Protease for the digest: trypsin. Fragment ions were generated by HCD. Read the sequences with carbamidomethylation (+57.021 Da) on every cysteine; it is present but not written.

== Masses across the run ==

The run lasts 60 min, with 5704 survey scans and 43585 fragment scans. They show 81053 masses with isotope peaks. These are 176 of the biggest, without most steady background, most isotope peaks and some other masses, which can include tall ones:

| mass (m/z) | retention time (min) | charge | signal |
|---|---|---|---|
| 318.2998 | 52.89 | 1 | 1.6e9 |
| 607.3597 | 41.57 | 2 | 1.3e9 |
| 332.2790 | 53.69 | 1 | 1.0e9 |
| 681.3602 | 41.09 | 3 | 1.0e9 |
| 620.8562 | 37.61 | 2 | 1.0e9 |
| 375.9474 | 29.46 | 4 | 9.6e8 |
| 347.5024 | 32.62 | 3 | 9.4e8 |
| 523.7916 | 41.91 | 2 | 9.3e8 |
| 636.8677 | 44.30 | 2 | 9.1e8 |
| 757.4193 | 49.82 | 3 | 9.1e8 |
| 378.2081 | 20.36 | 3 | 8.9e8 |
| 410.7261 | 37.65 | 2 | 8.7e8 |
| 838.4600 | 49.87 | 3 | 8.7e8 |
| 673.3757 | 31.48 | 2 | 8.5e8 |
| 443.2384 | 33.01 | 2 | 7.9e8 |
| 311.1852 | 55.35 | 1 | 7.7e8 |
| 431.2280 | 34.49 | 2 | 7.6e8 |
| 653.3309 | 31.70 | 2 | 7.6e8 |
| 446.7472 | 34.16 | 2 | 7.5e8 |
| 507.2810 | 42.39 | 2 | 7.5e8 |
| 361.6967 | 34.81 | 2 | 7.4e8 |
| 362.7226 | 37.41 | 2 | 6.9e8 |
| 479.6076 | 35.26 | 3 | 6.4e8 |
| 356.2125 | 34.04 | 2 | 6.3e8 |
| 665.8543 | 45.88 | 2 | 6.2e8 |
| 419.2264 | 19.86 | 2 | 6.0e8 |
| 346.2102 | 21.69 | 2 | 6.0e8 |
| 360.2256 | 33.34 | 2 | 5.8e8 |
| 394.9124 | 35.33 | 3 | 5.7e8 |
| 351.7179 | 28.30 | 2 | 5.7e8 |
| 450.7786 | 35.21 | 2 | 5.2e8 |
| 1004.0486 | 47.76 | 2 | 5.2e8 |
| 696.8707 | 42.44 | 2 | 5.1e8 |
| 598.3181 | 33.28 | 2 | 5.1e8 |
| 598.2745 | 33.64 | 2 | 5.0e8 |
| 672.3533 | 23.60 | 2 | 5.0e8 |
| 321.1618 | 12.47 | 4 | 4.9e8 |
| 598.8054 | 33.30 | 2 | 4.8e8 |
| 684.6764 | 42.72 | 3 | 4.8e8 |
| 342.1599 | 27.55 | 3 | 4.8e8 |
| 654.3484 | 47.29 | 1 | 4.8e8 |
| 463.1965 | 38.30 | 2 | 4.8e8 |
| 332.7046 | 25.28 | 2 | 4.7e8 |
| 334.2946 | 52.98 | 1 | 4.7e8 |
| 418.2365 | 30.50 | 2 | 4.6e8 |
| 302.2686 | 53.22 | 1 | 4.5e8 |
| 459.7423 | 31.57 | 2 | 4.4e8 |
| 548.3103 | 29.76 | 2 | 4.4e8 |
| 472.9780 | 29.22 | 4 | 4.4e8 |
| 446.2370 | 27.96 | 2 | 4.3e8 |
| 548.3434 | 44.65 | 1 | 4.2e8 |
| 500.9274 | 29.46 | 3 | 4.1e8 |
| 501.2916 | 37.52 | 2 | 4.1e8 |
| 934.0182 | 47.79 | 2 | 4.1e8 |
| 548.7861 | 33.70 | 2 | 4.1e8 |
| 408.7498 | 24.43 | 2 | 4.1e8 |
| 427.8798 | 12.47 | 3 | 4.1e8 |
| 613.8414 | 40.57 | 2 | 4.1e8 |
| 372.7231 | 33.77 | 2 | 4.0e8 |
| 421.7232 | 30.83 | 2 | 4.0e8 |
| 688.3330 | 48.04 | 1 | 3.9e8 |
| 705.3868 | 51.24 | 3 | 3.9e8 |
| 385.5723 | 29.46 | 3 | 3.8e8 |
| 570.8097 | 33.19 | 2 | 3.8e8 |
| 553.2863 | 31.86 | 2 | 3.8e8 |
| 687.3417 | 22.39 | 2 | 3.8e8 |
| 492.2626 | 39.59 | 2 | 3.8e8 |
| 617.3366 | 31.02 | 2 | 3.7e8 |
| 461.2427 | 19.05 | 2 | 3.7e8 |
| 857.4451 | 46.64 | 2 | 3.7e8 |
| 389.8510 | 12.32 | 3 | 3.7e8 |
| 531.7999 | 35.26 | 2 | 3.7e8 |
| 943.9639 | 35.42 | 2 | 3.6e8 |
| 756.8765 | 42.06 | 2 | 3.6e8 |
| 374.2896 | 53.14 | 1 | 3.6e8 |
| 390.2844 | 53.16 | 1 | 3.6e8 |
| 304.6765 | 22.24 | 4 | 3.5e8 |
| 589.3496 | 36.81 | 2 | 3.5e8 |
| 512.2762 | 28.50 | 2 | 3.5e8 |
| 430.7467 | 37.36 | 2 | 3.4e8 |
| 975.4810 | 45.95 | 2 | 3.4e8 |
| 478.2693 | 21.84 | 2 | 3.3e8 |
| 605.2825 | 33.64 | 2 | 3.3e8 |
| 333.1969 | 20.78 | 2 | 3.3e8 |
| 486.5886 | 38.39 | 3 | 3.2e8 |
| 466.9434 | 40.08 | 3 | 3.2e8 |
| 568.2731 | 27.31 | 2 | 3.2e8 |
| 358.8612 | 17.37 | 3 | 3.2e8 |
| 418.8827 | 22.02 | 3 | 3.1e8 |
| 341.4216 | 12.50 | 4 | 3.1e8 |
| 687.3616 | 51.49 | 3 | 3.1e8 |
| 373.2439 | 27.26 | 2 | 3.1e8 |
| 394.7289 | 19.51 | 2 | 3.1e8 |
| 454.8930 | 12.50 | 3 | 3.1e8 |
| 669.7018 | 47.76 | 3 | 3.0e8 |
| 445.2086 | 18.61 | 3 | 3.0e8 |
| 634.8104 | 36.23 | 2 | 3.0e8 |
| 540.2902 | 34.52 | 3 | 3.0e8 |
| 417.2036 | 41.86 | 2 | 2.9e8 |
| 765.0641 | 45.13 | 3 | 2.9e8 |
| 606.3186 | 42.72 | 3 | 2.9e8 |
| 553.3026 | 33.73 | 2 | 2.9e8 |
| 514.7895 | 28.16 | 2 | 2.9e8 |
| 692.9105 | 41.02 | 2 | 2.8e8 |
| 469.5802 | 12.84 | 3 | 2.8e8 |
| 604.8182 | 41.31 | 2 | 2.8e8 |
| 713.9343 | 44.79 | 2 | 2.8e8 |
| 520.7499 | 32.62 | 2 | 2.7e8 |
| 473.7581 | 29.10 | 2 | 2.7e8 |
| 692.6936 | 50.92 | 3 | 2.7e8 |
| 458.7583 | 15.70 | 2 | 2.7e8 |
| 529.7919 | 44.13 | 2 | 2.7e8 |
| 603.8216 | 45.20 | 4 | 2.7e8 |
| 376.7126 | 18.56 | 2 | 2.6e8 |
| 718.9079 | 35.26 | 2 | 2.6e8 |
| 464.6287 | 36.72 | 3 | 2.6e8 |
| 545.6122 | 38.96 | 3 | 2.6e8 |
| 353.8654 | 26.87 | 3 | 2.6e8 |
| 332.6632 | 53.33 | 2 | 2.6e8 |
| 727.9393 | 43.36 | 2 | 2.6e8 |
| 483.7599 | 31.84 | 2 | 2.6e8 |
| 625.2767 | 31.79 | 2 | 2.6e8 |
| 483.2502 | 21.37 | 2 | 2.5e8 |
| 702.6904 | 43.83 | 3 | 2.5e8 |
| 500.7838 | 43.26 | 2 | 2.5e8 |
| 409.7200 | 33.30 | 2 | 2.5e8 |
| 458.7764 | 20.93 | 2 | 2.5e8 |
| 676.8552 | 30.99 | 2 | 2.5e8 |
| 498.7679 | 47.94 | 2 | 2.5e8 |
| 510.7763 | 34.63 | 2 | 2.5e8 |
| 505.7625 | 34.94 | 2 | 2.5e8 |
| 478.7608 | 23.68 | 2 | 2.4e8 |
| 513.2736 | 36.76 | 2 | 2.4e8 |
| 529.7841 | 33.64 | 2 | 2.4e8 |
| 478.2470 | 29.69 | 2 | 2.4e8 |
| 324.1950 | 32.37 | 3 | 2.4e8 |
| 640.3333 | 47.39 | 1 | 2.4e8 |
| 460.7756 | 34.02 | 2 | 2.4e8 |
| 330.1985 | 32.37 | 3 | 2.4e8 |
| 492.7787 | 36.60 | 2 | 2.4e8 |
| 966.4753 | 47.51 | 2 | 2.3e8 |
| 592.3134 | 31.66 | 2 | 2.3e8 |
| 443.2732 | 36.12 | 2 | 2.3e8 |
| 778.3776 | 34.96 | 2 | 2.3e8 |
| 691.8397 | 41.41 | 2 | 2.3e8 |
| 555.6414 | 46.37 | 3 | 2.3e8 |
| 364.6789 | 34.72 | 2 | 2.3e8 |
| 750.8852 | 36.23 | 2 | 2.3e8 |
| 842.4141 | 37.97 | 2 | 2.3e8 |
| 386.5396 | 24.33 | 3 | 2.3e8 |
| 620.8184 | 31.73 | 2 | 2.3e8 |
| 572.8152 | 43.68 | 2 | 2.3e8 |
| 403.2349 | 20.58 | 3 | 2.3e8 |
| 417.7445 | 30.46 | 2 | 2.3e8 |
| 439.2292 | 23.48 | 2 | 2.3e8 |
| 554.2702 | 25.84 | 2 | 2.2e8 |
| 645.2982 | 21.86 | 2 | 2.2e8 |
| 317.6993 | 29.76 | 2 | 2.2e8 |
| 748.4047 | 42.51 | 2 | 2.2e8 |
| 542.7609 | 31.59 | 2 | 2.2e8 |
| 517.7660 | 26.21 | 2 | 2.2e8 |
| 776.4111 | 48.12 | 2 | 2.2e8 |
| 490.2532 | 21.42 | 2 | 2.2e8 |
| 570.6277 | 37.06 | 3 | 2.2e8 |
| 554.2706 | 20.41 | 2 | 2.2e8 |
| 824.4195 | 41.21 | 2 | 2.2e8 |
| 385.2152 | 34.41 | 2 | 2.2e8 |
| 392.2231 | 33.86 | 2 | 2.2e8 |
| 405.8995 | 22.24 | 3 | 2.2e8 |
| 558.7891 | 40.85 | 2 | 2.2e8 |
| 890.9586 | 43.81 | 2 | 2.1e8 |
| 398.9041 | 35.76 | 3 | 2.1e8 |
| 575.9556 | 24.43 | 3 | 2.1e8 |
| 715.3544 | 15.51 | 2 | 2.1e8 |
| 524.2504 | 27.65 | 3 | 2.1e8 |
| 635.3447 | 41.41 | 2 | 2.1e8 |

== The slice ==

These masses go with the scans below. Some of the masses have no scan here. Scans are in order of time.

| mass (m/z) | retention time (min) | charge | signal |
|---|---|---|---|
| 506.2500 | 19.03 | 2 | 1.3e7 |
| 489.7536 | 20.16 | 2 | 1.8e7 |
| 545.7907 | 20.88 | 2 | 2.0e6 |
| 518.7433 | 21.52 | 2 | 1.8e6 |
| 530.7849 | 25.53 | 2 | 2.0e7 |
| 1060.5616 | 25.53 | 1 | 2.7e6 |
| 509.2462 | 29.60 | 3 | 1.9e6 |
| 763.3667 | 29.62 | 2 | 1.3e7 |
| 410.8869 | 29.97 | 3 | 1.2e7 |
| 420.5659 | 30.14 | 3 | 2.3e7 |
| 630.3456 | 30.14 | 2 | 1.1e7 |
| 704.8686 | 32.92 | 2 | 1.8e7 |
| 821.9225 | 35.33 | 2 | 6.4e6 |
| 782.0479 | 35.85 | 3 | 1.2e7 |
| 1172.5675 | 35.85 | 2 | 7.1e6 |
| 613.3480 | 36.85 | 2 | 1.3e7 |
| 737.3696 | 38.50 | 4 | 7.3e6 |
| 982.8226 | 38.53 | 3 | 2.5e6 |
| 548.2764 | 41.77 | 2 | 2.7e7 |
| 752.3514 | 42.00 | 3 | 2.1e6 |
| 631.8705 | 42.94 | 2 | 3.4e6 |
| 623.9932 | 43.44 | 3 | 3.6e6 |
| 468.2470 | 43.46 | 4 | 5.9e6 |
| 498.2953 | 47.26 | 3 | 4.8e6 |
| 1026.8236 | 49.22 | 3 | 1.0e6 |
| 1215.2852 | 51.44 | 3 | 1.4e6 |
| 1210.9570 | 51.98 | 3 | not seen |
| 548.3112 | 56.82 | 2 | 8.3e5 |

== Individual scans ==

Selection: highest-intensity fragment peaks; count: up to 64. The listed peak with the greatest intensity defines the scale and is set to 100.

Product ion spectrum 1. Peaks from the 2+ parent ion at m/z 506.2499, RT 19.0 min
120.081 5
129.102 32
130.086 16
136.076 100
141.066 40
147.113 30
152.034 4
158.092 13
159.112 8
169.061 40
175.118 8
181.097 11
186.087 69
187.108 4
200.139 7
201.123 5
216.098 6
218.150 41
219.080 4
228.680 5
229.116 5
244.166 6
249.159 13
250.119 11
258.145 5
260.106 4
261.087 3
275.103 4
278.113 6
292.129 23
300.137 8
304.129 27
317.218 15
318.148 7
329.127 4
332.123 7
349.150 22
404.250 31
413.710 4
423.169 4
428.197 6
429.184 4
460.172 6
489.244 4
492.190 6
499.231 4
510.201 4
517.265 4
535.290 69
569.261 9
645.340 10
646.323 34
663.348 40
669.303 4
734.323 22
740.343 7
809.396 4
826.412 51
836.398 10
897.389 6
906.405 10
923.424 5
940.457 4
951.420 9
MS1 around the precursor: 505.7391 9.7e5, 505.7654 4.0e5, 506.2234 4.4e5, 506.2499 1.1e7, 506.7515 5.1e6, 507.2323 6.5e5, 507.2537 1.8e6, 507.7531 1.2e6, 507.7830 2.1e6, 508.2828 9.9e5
Proposed sequence: ANYQMSVAK
ID confidence: 0.99
Explained peaks: 136.076 imm(Y) | 535.290 y5 | 186.087 b2 | 826.412 y7 | 218.150 y2 | 169.061 b2-NH3 | 663.348 y6 | 646.323 y6-NH3 | 129.102 y1-H2O | 404.250 y4 | 147.113 y1 | 292.129 int(YQ) | 349.150 b3 | 130.086 y1-NH3 | 317.218 y3 | 158.092 a2 | 250.119 int(NY-CO) | 645.340 y6-H2O | 300.137 int(MSV-H2O) | 159.112 int(SV-CO) | 332.123 b3-NH3 | 200.139 y2-H2O | 318.148 int(MSV) | 278.113 int(NY) | 923.424 y8-NH3 | 201.123 y2-NH3 | 258.145 int(SVA) | 260.106 int(QM) | 187.108 int(SV) | 219.080 int(MS) | 510.201 int(YQMS) | 940.457 y8 | 423.169 int(YQM) | 413.710 y7^2

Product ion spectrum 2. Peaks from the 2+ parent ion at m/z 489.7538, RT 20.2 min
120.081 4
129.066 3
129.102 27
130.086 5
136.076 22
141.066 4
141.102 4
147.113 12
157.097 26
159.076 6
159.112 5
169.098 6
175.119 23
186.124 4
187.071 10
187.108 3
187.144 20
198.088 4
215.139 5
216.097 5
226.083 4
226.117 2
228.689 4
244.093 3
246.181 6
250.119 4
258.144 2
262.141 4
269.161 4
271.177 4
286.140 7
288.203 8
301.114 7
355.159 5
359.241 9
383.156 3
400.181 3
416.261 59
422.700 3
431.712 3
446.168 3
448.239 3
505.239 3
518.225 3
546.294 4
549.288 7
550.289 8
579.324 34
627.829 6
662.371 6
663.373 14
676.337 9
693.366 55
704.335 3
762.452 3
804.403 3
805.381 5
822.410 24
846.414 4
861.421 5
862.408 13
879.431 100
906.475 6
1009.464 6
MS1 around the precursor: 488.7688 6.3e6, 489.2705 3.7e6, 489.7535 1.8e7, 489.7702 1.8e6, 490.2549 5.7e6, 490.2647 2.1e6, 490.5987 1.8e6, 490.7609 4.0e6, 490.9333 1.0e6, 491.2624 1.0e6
Proposed sequence: VGENYGAIR
ID confidence: 0.99
Explained peaks: 879.431 y8 | 416.261 y4 | 693.366 y6 | 579.324 y5 | 129.102 a2 | 157.097 b2 | 822.410 y7 | 175.119 y1 | 136.076 imm(Y) | 862.408 y8-NH3 | 187.071 int(GE) | 359.241 y3 | 676.337 y6-NH3 | 288.203 y2 | 301.114 int(GEN) | 286.140 b3 | 159.076 int(GE-CO) | 861.421 y8-H2O | 216.097 int(EN-CO) | 805.381 y7-NH3 | 226.083 int(EN-H2O) | 271.177 y2-NH3 | 244.093 int(EN) | 129.066 int(GA) | 383.156 b4-NH3 | 400.181 b4 | 258.144 a3

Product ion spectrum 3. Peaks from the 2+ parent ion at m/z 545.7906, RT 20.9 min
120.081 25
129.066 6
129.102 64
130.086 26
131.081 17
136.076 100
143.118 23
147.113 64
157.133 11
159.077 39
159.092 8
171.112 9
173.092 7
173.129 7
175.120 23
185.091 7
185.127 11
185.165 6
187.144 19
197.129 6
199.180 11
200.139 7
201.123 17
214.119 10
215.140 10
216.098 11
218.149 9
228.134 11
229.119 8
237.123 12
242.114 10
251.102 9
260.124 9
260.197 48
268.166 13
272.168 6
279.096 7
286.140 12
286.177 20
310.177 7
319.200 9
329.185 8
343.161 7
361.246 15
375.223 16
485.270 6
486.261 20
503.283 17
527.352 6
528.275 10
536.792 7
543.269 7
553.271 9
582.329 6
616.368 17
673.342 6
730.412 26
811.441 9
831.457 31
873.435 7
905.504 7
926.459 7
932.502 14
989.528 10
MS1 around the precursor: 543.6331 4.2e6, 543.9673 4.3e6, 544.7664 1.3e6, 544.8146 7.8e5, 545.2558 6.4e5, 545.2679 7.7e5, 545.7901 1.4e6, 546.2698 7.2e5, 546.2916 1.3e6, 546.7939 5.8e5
Proposed sequence: TGTTNIQDLK
ID confidence: 0.99
Explained peaks: 129.102 y1-H2O | 147.113 y1 | 260.197 y2 | 159.077 b2 | 831.457 y7 | 730.412 y6 | 130.086 y1-NH3 | 486.261 y4-NH3 | 616.368 y5 | 503.283 y4 | 131.081 a2 | 375.223 y3 | 932.502 y8 | 989.528 y9 | 242.114 b3-H2O | 260.124 b3 | 329.185 int(TNI) | 536.792 precursor-H2O^2 | 926.459 b9-H2O | 343.161 b4-H2O | 485.270 y4-H2O

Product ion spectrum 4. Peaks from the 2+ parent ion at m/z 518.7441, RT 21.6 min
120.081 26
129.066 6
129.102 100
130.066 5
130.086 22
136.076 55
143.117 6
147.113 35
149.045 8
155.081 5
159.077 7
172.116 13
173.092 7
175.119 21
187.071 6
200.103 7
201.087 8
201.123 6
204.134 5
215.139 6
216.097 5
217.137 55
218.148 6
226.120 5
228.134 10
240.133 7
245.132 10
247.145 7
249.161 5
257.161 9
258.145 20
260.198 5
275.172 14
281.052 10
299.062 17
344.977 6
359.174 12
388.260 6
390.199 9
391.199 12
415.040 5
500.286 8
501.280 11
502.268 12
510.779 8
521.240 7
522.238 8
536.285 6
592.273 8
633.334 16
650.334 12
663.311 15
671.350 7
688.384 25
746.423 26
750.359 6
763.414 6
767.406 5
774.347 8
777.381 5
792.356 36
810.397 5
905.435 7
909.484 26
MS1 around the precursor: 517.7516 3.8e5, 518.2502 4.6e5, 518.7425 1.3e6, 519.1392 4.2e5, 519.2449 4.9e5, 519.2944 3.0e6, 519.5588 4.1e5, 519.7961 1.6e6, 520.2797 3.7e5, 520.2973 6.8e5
Proposed sequence: MIEAAMGGEK
ID confidence: 0.99
Explained peaks: 129.102 y1-H2O | 217.137 a2 | 792.356 y8 | 147.113 y1 | 130.086 y1-NH3 | 258.145 y2-H2O | 663.311 y7 | 245.132 b2 | 390.199 y4 | 774.347 y8-H2O | 592.273 y6 | 521.240 y5 | 905.435 y9

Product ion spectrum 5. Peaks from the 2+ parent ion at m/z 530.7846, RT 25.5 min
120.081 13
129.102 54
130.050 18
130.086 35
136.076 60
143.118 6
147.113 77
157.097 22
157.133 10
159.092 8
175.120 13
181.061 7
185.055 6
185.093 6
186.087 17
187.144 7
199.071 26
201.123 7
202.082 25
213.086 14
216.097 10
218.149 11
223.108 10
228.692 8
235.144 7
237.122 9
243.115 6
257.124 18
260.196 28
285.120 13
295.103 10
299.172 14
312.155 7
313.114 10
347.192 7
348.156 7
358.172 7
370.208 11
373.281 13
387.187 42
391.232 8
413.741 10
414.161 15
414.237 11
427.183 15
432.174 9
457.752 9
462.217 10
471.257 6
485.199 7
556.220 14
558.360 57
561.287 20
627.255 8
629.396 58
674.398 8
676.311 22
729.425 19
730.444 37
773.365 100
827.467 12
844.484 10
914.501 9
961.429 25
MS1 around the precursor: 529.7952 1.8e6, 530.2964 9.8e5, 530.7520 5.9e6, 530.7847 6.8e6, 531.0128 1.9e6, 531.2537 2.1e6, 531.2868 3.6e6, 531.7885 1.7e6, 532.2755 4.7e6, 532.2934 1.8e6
Proposed sequence: [+42.0106]-SSNTAGQIIK
ID confidence: 0.99
Explained peaks: 147.113 y1 | 629.396 y6 | 558.360 y5 | 129.102 y1-H2O | 730.444 y7 | 130.086 y1-NH3 | 260.196 y2 | 199.071 b2-H2O | 130.050 b1 | 257.124 int(AGQ) | 414.161 b4-H2O | 299.172 int(GQI) | 373.281 y3 | 827.467 y8-NH3 | 414.237 y8-NH3^2 | 370.208 int(AGQI) | 844.484 y8 | 313.114 b3-H2O | 413.741 y8-H2O^2 | 457.752 y9-NH3^2 | 432.174 b4 | 914.501 y9-NH3 | 358.172 int(TAGQ) | 485.199 b5-H2O

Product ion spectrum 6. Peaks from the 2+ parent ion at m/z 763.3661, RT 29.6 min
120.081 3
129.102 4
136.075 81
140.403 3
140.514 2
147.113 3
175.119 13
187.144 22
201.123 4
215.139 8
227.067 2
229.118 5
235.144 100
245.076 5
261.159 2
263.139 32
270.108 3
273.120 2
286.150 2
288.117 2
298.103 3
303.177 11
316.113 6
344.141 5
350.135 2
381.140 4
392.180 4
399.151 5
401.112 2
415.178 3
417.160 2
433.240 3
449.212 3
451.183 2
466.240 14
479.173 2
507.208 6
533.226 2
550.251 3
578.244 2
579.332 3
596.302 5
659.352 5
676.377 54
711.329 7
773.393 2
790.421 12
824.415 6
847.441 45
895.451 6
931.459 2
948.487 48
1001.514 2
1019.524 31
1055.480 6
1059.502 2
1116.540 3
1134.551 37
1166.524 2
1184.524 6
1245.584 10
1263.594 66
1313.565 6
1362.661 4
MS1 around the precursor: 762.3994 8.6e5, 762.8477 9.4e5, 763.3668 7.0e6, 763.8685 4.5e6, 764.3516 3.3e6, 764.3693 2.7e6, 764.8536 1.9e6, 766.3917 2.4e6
Proposed sequence: YVEDATGNPLYQR
ID confidence: 0.99
Explained peaks: 235.144 a2 | 136.075 imm(Y) | 1263.594 y11 | 676.377 y5 | 948.487 y8 | 847.441 y7 | 1134.551 y10 | 263.139 b2 | 1019.524 y9 | 466.240 y3 | 175.119 y1 | 790.421 y6 | 303.177 y2 | 1245.584 y11-H2O | 507.208 b4 | 316.113 int(EDA) | 659.352 y5-NH3 | 245.076 int(ED) | 229.118 int(VE) | 392.180 b3 | 1362.661 y12 | 201.123 int(VE-CO) | 449.212 y3-NH3 | 550.251 a5 | 1116.540 y10-H2O | 298.103 int(EDA-H2O) | 270.108 int(DAT-H2O) | 1001.514 y9-H2O | 578.244 b5 | 227.067 int(ED-H2O) | 773.393 y6-NH3 | 931.459 y8-NH3 | 286.150 y2-NH3 | 273.120 int(TGN) | 417.160 int(EDAT) | 288.117 int(DAT)

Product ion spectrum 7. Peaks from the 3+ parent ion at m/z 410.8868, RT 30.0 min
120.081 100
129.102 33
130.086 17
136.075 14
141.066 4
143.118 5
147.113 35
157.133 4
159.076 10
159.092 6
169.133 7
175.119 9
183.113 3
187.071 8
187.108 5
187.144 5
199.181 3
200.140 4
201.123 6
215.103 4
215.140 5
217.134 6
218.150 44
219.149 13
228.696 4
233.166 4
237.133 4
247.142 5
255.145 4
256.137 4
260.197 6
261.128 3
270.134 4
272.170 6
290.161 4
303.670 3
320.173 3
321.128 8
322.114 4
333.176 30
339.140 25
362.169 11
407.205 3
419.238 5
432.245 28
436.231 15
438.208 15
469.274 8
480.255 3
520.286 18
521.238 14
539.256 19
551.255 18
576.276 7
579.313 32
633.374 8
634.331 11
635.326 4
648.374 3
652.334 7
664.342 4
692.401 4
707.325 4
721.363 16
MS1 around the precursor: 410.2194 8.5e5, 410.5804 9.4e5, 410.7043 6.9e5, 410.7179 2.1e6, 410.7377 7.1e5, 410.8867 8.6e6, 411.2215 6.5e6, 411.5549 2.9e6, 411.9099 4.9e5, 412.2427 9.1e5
Proposed sequence: SNHVTLFVDAK
ID confidence: 0.99
Explained peaks: 120.081 imm(F) | 218.150 y2 | 147.113 y1 | 129.102 y1-H2O | 579.313 y5 | 333.176 y3 | 432.245 y4 | 339.140 b3 | 539.256 b5 | 130.086 y1-NH3 | 438.208 b4 | 219.149 int(FV-CO) | 634.331 b6-H2O | 362.169 int(FVD) | 159.076 int(DA-CO) | 321.128 b3-H2O | 187.071 int(DA) | 652.334 b6 | 201.123 y2-NH3 | 247.142 int(FV) | 187.108 int(VD-CO) | 187.144 int(TL-CO) | 215.140 int(TL) | 270.134 b5^2 | 692.401 y6 | 200.140 y2-H2O | 215.103 int(VD) | 237.133 int(HV) | 290.161 y5^2 | 322.114 b3-NH3 | 261.128 b5-H2O^2

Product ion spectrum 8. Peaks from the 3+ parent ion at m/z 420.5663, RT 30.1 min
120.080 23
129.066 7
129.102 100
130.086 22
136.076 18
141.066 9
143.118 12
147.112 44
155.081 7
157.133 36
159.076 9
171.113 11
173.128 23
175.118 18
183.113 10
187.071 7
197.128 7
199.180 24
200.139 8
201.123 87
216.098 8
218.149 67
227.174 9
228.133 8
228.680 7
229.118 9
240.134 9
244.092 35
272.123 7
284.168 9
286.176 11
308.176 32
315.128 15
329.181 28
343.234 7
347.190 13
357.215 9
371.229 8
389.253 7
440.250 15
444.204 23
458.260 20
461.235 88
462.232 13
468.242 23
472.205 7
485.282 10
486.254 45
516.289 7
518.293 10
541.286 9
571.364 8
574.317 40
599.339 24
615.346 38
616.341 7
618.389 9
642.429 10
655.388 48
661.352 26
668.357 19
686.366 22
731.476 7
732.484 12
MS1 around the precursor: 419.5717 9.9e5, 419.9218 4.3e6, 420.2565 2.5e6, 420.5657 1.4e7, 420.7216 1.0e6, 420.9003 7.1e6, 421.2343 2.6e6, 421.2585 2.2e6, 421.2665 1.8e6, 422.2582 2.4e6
Proposed sequence: DLKELSLNEAK
ID confidence: 0.99
Explained peaks: 129.102 y1-H2O | 461.235 y4 | 201.123 a2 | 218.149 y2 | 486.254 b4 | 147.112 y1 | 574.317 y5 | 244.092 int(NE) | 329.181 y3-H2O | 661.352 y6 | 599.339 b5 | 468.242 b4-H2O | 444.204 y4-NH3 | 686.366 b6 | 130.086 y1-NH3 | 458.260 a4 | 668.357 b6-H2O | 315.128 int(NEA) | 347.190 y3 | 229.118 b2 | 357.215 b3 | 228.133 int(LN) | 216.098 int(NE-CO) | 371.229 int(LKE) | 200.139 y2-H2O | 516.289 y9^2

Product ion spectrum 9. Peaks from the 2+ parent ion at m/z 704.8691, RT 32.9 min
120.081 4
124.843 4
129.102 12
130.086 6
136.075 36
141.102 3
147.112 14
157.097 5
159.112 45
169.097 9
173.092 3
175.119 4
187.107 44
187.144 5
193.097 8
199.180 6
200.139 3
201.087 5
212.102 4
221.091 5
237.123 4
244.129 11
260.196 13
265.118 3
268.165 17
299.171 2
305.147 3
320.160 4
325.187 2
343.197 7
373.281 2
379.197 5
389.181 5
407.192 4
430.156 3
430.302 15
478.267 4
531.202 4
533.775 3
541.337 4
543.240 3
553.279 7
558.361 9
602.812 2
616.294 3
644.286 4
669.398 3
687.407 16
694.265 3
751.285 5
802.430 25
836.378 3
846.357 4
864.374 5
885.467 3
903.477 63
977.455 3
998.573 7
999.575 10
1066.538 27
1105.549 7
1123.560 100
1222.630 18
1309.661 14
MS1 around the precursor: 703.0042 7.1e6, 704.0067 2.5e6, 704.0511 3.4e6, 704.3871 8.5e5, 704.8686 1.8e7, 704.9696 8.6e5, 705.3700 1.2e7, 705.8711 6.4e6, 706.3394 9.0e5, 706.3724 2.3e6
Proposed sequence: VSVGYTDQ[+0.9840]QGIIK
ID confidence: 0.98
Explained peaks: 1123.560 y10 | 903.477 y8 | 159.112 a2 | 187.107 b2 | 136.075 imm(Y) | 1066.538 y9 | 802.430 y7 | 1222.630 y11 | 268.165 b3-H2O | 687.407 y6 | 430.302 y4 | 1309.661 y12 | 147.112 y1 | 260.196 y2 | 129.102 y1-H2O | 244.129 int(SVG) | 558.361 y5 | 169.097 b2-H2O | 193.097 int(GY-CO) | 343.197 b4 | 553.279 y10-H2O^2 | 1105.549 y10-H2O | 130.086 y1-NH3 | 221.091 int(GY) | 157.097 int(VG) | 237.123 int(YT-CO) | 541.337 y5-NH3 | 407.192 int(SVGY) | 320.160 int(VGY) | 265.118 int(YT) | 430.156 int(DQ[+0.9840]QG) | 885.467 y8-H2O | 533.775 y9^2 | 602.812 y11-H2O^2 | 373.281 y3 | 325.187 b4-H2O | 299.171 int(QGI)

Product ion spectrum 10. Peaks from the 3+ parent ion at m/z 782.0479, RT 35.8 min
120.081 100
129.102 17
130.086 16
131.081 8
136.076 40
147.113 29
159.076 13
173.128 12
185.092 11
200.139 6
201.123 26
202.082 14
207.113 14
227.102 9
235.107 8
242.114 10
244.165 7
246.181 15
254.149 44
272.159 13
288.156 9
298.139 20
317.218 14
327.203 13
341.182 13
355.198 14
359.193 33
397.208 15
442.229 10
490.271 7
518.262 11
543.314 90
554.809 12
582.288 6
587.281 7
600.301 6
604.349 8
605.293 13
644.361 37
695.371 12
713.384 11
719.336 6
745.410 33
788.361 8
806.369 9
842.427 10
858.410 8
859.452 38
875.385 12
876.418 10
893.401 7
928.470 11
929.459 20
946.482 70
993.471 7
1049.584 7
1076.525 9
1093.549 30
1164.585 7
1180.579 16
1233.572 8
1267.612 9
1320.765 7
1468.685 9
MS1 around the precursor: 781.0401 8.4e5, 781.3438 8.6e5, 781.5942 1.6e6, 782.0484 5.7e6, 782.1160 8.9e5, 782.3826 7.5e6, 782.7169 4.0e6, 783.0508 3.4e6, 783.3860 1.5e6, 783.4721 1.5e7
Proposed sequence: ASISPSGLYSNSSFSNTTPEAVK
ID confidence: 0.99
Explained peaks: 120.081 imm(F) | 543.314 y5 | 946.482 y9 | 254.149 b3-H2O | 136.076 imm(Y) | 859.452 y8 | 644.361 y6 | 745.410 y7 | 359.193 b4 | 1093.549 y10 | 147.113 y1 | 201.123 int(SI) | 929.459 y9-NH3 | 298.139 int(PEA) | 129.102 y1-H2O | 1180.579 y11 | 130.086 y1-NH3 | 246.181 y2 | 397.208 int(PEAV) | 202.082 int(SN) | 355.198 int(PSGL) | 207.113 int(SF-CO) | 317.218 y3 | 159.076 b2 | 272.159 b3 | 605.293 int(PSGLYS) | 341.182 b4-H2O | 695.371 b8-H2O | 173.128 int(SI-CO) | 928.470 y9-H2O | 713.384 b8 | 185.092 int(SP) | 518.262 int(PSGLY) | 242.114 int(PSG) | 842.427 y8-NH3 | 1267.612 y12 | 227.102 int(PE) | 1468.685 y14 | 1076.525 y10-NH3 | 288.156 int(SIS) | 131.081 a2 | 1233.572 b13-H2O | 235.107 int(SF) | 993.471 y19^2 | 244.165 a3 | 600.301 b7 | 582.288 b7-H2O

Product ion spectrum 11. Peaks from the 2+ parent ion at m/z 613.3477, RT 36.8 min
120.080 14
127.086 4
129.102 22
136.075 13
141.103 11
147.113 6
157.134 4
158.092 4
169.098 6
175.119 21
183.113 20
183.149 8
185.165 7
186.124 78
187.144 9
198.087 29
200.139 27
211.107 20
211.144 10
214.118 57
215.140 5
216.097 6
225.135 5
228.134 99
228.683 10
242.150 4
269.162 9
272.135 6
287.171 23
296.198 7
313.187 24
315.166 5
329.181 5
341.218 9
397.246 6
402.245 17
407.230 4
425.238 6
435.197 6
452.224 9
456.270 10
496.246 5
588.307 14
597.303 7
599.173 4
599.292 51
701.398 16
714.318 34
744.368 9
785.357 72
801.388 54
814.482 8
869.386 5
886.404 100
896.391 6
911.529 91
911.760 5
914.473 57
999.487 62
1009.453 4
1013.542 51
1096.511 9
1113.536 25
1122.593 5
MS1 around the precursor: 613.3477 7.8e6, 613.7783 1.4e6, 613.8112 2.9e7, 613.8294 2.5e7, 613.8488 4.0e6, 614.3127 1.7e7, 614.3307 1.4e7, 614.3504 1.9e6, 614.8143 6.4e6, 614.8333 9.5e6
Proposed sequence: GTGVPLIADGGLR
ID confidence: 0.99
Explained peaks: 911.529 y9 | 198.087 b3-H2O | 287.171 a4 | 175.119 y1 | 402.245 y4 | 701.398 y7 | 588.307 y6 | 456.270 y9^2 | 814.482 y8 | 216.097 b3 | 315.166 b4 | 158.092 y1-NH3

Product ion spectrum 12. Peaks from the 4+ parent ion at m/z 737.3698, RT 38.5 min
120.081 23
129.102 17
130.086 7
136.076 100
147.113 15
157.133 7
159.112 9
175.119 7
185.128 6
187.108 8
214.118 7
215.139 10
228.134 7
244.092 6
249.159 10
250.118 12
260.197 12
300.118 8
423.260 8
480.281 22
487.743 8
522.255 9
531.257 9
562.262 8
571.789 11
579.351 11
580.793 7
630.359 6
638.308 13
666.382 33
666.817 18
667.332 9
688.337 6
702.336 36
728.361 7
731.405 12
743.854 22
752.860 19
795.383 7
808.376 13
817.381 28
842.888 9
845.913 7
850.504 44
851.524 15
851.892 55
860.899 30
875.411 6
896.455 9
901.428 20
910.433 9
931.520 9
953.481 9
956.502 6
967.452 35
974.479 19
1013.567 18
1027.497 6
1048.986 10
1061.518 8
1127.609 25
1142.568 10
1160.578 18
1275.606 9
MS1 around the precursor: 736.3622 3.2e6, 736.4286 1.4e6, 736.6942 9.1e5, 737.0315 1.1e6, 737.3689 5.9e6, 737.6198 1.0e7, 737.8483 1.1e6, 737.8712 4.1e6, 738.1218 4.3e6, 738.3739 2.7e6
Proposed sequence: TGSLQHHNVSVN[+0.9840]GATESVNYLASVGYLK
ID confidence: 0.99
Explained peaks: 136.076 imm(Y) | 851.892 b17-H2O^2 | 850.504 y8 | 702.336 b14^2 | 967.452 b19^2 | 666.382 y6 | 860.899 b17^2 | 817.381 b16^2 | 1127.609 y10 | 480.281 y4 | 743.854 b15-H2O^2 | 901.428 b18-H2O^2 | 974.479 b9 | 752.860 b15^2 | 1160.578 b11 | 666.817 b13^2 | 1013.567 y9 | 129.102 y1-H2O | 147.113 y1 | 808.376 b16-H2O^2 | 638.308 b12^2 | 260.197 y2 | 579.351 y5 | 571.789 b11-H2O^2 | 1048.986 b20^2 | 1142.568 b11-H2O | 522.255 b10-H2O^2 | 159.112 int(VS-CO) | 531.257 b10^2 | 1275.606 b12 | 910.433 b18^2 | 187.108 int(VS) | 487.743 b9^2 | 423.260 y3 | 1061.518 b10 | 130.086 y1-NH3 | 580.793 b11^2 | 157.133 int(LA-CO) | 214.118 int(NV) | 875.411 b8 | 244.092 int(N[+0.9840]GA) | 185.128 int(LA)

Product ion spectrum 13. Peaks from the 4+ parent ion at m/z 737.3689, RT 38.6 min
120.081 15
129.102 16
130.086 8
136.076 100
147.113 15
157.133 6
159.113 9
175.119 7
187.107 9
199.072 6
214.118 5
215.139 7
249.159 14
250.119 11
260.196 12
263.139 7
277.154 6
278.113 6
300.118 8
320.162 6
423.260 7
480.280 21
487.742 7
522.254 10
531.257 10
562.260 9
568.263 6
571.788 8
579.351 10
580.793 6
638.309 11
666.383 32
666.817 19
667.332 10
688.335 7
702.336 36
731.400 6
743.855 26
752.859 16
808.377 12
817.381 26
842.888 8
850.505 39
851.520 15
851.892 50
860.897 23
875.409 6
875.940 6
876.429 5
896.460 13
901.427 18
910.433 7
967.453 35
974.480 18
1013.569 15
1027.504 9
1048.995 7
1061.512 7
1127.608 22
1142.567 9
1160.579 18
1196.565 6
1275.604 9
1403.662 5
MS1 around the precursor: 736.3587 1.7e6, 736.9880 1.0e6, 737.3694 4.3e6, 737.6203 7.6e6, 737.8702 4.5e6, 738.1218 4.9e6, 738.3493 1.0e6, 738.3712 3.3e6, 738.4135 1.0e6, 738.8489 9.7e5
The same precursor as scan 12 and at about the same time. Recurring here: scan 12's y2, y3, y4, y5, y6, y8, y9 and y10.
Proposed sequence: TGSLQHHNVSVN[+0.9840]GATESVNYLASVGYLK
ID confidence: 0.99
Explained peaks: 136.076 imm(Y) | 851.892 b17-H2O^2 | 850.505 y8 | 702.336 b14^2 | 967.453 b19^2 | 666.383 y6 | 817.381 b16^2 | 743.855 b15-H2O^2 | 860.897 b17^2 | 1127.608 y10 | 480.280 y4 | 666.817 b13^2 | 1160.579 b11 | 974.480 b9 | 901.427 b18-H2O^2 | 129.102 y1-H2O | 752.859 b15^2 | 1013.569 y9 | 147.113 y1 | 249.159 int(YL-CO) | 260.196 y2 | 808.377 b16-H2O^2 | 638.309 b12^2 | 250.119 int(NY-CO) | 579.351 y5 | 522.254 b10-H2O^2 | 531.257 b10^2 | 159.113 int(VS-CO) | 1275.604 b12 | 1142.567 b11-H2O | 187.107 int(VS) | 130.086 y1-NH3 | 571.788 b11-H2O^2 | 423.260 y3 | 1061.512 b10 | 487.742 b9^2 | 910.433 b18^2 | 875.409 b8 | 580.793 b11^2 | 277.154 int(YL) | 278.113 int(NY) | 320.162 int(VGY) | 214.118 int(NV) | 1403.662 b14

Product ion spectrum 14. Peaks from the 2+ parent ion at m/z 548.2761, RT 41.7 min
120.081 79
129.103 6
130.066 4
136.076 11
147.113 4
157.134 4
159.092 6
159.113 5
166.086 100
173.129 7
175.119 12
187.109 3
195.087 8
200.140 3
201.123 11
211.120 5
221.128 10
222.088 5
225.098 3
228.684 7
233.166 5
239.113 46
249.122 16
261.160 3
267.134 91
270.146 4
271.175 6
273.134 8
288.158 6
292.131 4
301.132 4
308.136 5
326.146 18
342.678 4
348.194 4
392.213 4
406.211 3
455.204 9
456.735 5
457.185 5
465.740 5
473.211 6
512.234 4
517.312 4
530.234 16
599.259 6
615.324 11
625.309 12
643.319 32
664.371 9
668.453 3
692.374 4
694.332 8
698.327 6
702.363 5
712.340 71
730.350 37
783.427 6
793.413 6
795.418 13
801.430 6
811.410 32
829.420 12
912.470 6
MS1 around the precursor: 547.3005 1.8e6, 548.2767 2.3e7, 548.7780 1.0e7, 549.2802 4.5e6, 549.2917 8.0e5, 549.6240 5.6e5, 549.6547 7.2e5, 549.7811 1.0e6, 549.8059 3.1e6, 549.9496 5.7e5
Proposed sequence: THSFGLSVTF
ID confidence: 0.99
Explained peaks: 166.086 y1 | 267.134 y2 | 120.081 imm(F) | 712.340 b7-H2O | 239.113 b2 | 730.350 b7 | 811.410 b8-H2O | 643.319 b6 | 326.146 b3 | 530.234 b5 | 249.122 y2-H2O | 829.420 b8 | 625.309 b6-H2O | 201.123 int(LS) | 615.324 a6 | 455.204 b4-H2O | 173.129 int(LS-CO) | 473.211 b4 | 288.158 int(SVT) | 159.113 int(SV-CO) | 465.740 b9^2 | 308.136 b3-H2O | 211.120 a2 | 456.735 b9-H2O^2 | 292.131 int(SFG) | 270.146 int(SVT-H2O) | 348.194 y3-H2O | 187.109 int(SV) | 225.098 int(HS) | 406.211 b8-H2O^2

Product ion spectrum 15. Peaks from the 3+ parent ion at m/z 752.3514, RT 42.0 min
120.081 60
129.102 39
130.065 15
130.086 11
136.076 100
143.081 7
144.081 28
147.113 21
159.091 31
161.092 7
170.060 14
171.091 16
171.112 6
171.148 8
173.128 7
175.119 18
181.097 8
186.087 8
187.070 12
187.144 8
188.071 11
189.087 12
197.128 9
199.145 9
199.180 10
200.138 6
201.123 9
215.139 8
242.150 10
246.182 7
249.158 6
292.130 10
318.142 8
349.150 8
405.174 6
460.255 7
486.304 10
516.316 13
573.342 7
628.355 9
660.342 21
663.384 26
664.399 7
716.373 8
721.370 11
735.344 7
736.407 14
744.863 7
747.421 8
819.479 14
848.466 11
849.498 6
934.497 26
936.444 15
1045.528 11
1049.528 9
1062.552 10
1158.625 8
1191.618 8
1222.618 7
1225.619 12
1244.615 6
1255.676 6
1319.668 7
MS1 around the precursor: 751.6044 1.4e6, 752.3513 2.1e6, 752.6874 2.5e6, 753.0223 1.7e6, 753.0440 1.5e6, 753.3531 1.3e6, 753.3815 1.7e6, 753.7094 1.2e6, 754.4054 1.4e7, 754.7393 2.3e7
Proposed sequence: STFSMGAGYQYQDGVFGNVVK
ID confidence: 0.99
Explained peaks: 136.076 imm(Y) | 120.081 imm(F) | 129.102 y1-H2O | 663.384 y6 | 934.497 y9 | 147.113 y1 | 819.479 y8 | 516.316 y5 | 189.087 b2 | 1225.619 y11 | 130.086 y1-NH3 | 1045.528 y10-NH3 | 292.130 int(YQ) | 1062.552 y10 | 199.145 int(VV) | 171.148 int(VV-CO) | 186.087 int(GAG) | 318.142 b3-H2O | 349.150 int(GYQ) | 246.182 y2 | 173.128 y3^2 | 161.092 a2 | 405.174 b4-H2O

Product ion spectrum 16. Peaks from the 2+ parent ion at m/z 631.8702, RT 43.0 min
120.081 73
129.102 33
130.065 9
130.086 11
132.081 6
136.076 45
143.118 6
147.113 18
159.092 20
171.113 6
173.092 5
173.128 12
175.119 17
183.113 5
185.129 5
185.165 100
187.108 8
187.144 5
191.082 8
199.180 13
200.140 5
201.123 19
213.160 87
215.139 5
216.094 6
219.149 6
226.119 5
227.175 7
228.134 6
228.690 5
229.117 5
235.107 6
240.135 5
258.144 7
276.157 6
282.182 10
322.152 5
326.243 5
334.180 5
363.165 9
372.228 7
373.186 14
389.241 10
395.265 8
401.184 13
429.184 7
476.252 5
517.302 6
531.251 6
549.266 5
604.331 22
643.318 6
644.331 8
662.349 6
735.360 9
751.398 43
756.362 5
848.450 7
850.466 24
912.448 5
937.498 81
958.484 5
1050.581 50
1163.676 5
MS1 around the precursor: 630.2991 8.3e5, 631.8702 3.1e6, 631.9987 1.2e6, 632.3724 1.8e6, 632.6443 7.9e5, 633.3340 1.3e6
Proposed sequence: VLISVFSQIEK
ID confidence: 0.99
Explained peaks: 185.165 a2 | 213.160 b2 | 937.498 y8 | 120.081 imm(F) | 1050.581 y9 | 751.398 y6 | 129.102 y1-H2O | 850.466 y7 | 604.331 y5 | 201.123 int(IS) | 147.113 y1 | 199.180 int(LI-CO) | 173.128 int(IS-CO) | 130.086 y1-NH3 | 389.241 y3 | 363.165 int(FSQ) | 187.108 int(SV) | 395.265 b4-H2O | 227.175 int(LI) | 258.144 y2-H2O | 517.302 y4 | 276.157 y2 | 235.107 int(FS) | 476.252 int(FSQI) | 183.113 int(IS-H2O) | 326.243 b3 | 1163.676 y10

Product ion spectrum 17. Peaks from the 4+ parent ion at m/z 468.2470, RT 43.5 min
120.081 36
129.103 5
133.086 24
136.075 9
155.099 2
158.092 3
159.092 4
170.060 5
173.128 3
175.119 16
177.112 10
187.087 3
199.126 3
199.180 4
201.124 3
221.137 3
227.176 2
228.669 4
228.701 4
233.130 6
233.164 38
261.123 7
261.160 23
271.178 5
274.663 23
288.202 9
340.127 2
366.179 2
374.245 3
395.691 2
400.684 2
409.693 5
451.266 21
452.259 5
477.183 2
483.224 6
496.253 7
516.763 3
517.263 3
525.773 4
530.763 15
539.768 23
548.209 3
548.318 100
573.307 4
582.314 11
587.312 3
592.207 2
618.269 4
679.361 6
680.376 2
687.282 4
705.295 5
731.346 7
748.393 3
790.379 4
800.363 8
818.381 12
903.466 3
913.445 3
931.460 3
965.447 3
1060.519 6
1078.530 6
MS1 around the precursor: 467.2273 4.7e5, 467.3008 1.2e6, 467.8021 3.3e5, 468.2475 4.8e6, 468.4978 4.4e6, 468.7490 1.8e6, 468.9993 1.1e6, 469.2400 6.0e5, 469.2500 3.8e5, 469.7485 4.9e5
Proposed sequence: LFLLDHHDSIMPYLR
ID confidence: 0.99
Explained peaks: 548.318 y4 | 233.164 a2 | 120.081 imm(F) | 261.160 b2 | 539.768 b9^2 | 274.663 y4^2 | 451.266 y3 | 175.119 y1 | 530.763 b9-H2O^2 | 288.202 y2 | 136.075 imm(Y) | 496.253 b8^2 | 261.123 int(PY) | 1078.530 b9 | 679.361 y5 | 233.130 int(PY-CO) | 1060.519 b9-H2O | 271.178 y2-NH3 | 199.180 int(LL-CO) | 374.245 b3 | 201.124 int(SI) | 173.128 int(SI-CO) | 158.092 y1-NH3 | 340.127 int(HDS) | 227.176 int(LL) | 477.183 int(HHDS) | 366.179 int(LDH)

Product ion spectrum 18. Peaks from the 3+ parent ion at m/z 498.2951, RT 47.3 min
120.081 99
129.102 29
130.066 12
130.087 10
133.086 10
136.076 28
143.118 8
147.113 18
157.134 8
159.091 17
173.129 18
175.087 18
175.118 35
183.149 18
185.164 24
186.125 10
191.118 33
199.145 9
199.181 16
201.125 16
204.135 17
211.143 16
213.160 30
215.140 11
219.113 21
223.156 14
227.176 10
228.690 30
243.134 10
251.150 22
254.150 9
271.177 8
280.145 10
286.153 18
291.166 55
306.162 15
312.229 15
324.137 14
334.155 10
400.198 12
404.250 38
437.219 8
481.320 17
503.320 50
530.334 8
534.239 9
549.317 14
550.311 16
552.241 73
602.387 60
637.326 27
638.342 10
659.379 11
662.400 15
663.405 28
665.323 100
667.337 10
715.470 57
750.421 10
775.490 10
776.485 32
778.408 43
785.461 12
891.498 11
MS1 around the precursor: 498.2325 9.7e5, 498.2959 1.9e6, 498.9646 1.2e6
Proposed sequence: HIDADLILVVLSGK
ID confidence: 0.99
Explained peaks: 665.323 b6 | 552.241 b5 | 602.387 y6 | 715.470 y7 | 291.166 y3 | 503.320 y5 | 778.408 b7 | 404.250 y4 | 213.160 int(LV) | 129.102 y1-H2O | 637.326 a6 | 185.164 int(LV-CO) | 251.150 b2 | 219.113 b4^2 | 173.129 int(LS-CO) | 147.113 y1 | 204.135 y2 | 201.125 int(LS) | 199.181 int(LI-CO) | 312.229 int(LVV) | 223.156 a2 | 891.498 b8 | 130.087 y1-NH3 | 227.176 int(LI) | 186.125 y2-H2O | 199.145 int(VV) | 437.219 b4

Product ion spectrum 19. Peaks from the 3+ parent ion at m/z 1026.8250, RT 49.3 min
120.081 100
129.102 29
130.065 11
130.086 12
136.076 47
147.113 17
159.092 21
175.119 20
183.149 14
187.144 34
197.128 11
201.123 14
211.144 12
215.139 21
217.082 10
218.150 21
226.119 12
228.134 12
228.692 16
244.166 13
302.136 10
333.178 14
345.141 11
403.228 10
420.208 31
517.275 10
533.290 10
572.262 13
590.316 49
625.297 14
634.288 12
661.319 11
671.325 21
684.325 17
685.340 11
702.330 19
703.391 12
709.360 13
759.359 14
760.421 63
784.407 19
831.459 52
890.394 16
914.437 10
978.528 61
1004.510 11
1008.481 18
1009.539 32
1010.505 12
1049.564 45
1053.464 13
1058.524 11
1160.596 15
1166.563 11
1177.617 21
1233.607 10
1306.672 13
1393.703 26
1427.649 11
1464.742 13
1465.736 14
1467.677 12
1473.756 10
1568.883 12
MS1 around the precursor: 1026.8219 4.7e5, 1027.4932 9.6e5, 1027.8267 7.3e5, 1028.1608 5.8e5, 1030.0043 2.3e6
Proposed sequence: TLSDEGVGMYLTAEFASEQAFAGLGLSDAK
ID confidence: 0.99
Explained peaks: 120.081 imm(F) | 760.421 y8 | 978.528 y10 | 831.459 y9 | 590.316 y6 | 136.076 imm(Y) | 1049.564 y11 | 187.144 a2 | 420.208 y4 | 129.102 y1-H2O | 1393.703 y14 | 215.139 b2 | 218.150 y2 | 1177.617 y12 | 702.330 b7 | 147.113 y1 | 684.325 b7-H2O | 890.394 b9 | 1160.596 y12-NH3 | 333.178 y3 | 1465.736 y15+i | 201.123 y2-NH3 | 759.359 b8 | 1464.742 y15 | 1053.464 b10 | 1306.672 y13 | 228.134 int(GLG) | 1467.677 b14 | 703.391 y7 | 130.086 y1-NH3 | 197.128 b2-H2O | 345.141 int(SEQ) | 1166.563 b11 | 1004.510 y20-H2O^2 | 217.082 int(SE) | 533.290 y5 | 302.136 int(TAE)

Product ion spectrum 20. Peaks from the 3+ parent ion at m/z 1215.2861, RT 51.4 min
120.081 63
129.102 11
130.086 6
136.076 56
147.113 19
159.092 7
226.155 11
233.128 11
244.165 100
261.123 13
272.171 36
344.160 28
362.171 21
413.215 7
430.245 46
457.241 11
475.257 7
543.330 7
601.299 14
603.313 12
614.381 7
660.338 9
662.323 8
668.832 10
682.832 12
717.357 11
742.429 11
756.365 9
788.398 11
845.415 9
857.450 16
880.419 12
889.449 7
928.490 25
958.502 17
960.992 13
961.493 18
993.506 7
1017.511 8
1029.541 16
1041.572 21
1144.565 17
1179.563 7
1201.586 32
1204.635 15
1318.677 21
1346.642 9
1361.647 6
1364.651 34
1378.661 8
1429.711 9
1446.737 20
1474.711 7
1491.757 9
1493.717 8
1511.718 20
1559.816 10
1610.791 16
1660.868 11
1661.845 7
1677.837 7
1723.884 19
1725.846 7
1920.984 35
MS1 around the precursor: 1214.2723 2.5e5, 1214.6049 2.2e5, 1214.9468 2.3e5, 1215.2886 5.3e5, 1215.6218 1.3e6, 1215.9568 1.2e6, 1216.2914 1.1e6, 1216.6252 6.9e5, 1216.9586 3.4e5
Proposed sequence: LGASALM[+15.9949]QGLADGYFVLPYTIQNYLADQALWPK
ID confidence: 0.99
Explained peaks: 244.165 y2 | 120.081 imm(F) | 136.076 imm(Y) | 430.245 y3 | 272.171 y4^2 | 1920.984 y16 | 1364.651 b14 | 1201.586 b13 | 344.160 int(PYT-H2O) | 928.490 y8 | 1318.677 y11 | 1041.572 y9 | 362.171 int(PYT) | 1446.737 y12 | 1511.718 b15 | 147.113 y1 | 1723.884 b17 | 961.493 y16^2+i | 958.502 b10 | 1144.565 b12 | 1610.791 b16 | 1029.541 b11 | 857.450 y7 | 1204.635 y10 | 261.123 int(PY) | 960.992 y16^2 | 603.313 int(PYTIQ) | 129.102 y1-H2O | 742.429 y6 | 226.155 y2-H2O | 457.241 int(TIQN) | 233.128 int(PY-CO) | 788.398 b8 | 717.357 int(PYTIQN) | 1660.868 y14 | 1559.816 y13 | 660.338 b7 | 1429.711 y12-NH3 | 845.415 b9 | 1346.642 b14-H2O | 1493.717 b15-H2O | 543.330 y4 | 159.092 imm(W) | 413.215 y3-NH3 | 475.257 int(LPYT) | 130.086 y1-NH3

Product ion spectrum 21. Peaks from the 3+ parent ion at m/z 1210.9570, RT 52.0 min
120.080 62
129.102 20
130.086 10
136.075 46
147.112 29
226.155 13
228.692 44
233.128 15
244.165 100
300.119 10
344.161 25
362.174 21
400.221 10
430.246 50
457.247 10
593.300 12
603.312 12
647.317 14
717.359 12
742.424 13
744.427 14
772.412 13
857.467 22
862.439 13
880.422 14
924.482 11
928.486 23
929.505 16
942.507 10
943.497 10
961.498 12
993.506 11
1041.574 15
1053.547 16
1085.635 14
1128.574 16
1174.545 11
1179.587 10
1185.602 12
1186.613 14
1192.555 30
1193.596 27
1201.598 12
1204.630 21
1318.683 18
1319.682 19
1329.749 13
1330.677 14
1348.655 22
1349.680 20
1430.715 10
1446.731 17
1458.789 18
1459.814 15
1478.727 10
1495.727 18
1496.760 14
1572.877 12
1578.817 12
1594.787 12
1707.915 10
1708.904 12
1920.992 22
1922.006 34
Proposed sequence: LGASALMQGLADGYFVLPYTIQNYLADQALWPK as its M+3 isotope
ID confidence: 0.99
Explained peaks: 244.165 y2 | 120.080 imm(F) | 430.246 y3 | 136.075 imm(Y) | 1922.006 y16+i | 147.112 y1 | 344.161 int(PYT-H2O) | 928.486 y8 | 1348.655 b14 | 1920.992 y16 | 362.174 int(PYT) | 1204.630 y10 | 129.102 y1-H2O | 1319.682 y11+i | 1495.727 b15 | 1318.683 y11 | 1446.731 y12 | 1128.574 b12 | 1041.574 y9 | 1186.613 y10-H2O | 742.424 y6 | 772.412 b8 | 226.155 y2-H2O | 1185.602 b13 | 1594.787 b16 | 603.312 int(PYTIQ) | 717.359 int(PYTIQN) | 400.221 b5 | 130.086 y1-NH3 | 942.507 b10

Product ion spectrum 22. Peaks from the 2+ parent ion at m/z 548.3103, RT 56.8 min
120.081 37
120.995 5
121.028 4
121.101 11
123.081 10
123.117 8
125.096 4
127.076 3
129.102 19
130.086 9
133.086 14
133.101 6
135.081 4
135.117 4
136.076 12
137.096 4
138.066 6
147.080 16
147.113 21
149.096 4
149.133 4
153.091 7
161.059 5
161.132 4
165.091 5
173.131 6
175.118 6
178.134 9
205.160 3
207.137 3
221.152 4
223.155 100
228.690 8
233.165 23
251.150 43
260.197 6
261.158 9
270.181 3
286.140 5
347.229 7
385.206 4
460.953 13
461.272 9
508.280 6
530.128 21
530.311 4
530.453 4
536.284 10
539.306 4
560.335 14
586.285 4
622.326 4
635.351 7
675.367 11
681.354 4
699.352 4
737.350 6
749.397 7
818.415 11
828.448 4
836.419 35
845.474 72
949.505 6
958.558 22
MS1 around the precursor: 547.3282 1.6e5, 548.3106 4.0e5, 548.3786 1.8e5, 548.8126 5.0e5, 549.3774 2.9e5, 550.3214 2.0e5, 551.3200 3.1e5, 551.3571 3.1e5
Proposed sequence: HIGIDVNSIK
ID confidence: 0.99
Explained peaks: 223.155 a2 | 845.474 y8 | 251.150 b2 | 836.419 b8 | 958.558 y9 | 147.113 y1 | 129.102 y1-H2O | 560.335 y5 | 818.415 b8-H2O | 675.367 y6 | 536.284 b5 | 130.086 y1-NH3 | 461.272 y4 | 635.351 b6 | 749.397 b7 | 347.229 y3 | 260.197 y2 | 949.505 b9 | 286.140 int(GID) | 385.206 int(GIDV) | 539.306 precursor-H2O^2 | 828.448 y8-NH3

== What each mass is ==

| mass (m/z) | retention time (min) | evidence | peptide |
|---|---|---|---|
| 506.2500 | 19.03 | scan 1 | ANYQMSVAK |
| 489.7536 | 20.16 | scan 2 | VGENYGAIR |
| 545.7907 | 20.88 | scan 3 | TGTTNIQDLK |
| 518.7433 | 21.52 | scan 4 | MIEAAMGGEK |
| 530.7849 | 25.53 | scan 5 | [+42.0106]-SSNTAGQIIK |
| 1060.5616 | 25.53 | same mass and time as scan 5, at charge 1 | [+42.0106]-SSNTAGQIIK |
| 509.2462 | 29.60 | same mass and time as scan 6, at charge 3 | YVEDATGNPLYQR |
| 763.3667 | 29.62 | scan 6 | YVEDATGNPLYQR |
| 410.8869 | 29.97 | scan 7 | SNHVTLFVDAK |
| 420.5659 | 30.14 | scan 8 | DLKELSLNEAK |
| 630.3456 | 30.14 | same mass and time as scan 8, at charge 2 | DLKELSLNEAK |
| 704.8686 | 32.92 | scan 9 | VSVGYTDQ[+0.9840]QGIIK |
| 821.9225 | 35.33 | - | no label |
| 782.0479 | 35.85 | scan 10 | ASISPSGLYSNSSFSNTTPEAVK |
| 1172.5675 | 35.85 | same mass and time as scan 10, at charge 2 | ASISPSGLYSNSSFSNTTPEAVK |
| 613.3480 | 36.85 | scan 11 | GTGVPLIADGGLR |
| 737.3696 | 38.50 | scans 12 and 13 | TGSLQHHNVSVN[+0.9840]GATESVNYLASVGYLK |
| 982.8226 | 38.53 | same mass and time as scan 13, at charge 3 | TGSLQHHNVSVN[+0.9840]GATESVNYLASVGYLK |
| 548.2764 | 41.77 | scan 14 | THSFGLSVTF |
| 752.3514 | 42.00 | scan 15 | STFSMGAGYQYQDGVFGNVVK |
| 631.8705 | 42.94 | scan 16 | VLISVFSQIEK |
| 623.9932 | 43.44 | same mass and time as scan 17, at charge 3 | LFLLDHHDSIMPYLR |
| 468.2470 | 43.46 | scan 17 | LFLLDHHDSIMPYLR |
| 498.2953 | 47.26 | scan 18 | HIDADLILVVLSGK |
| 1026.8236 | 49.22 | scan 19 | TLSDEGVGMYLTAEFASEQAFAGLGLSDAK |
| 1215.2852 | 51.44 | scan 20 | LGASALM[+15.9949]QGLADGYFVLPYTIQNYLADQALWPK |
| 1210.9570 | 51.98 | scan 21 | LGASALMQGLADGYFVLPYTIQNYLADQALWPK as its M+3 isotope |
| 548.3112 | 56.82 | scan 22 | HIGIDVNSIK |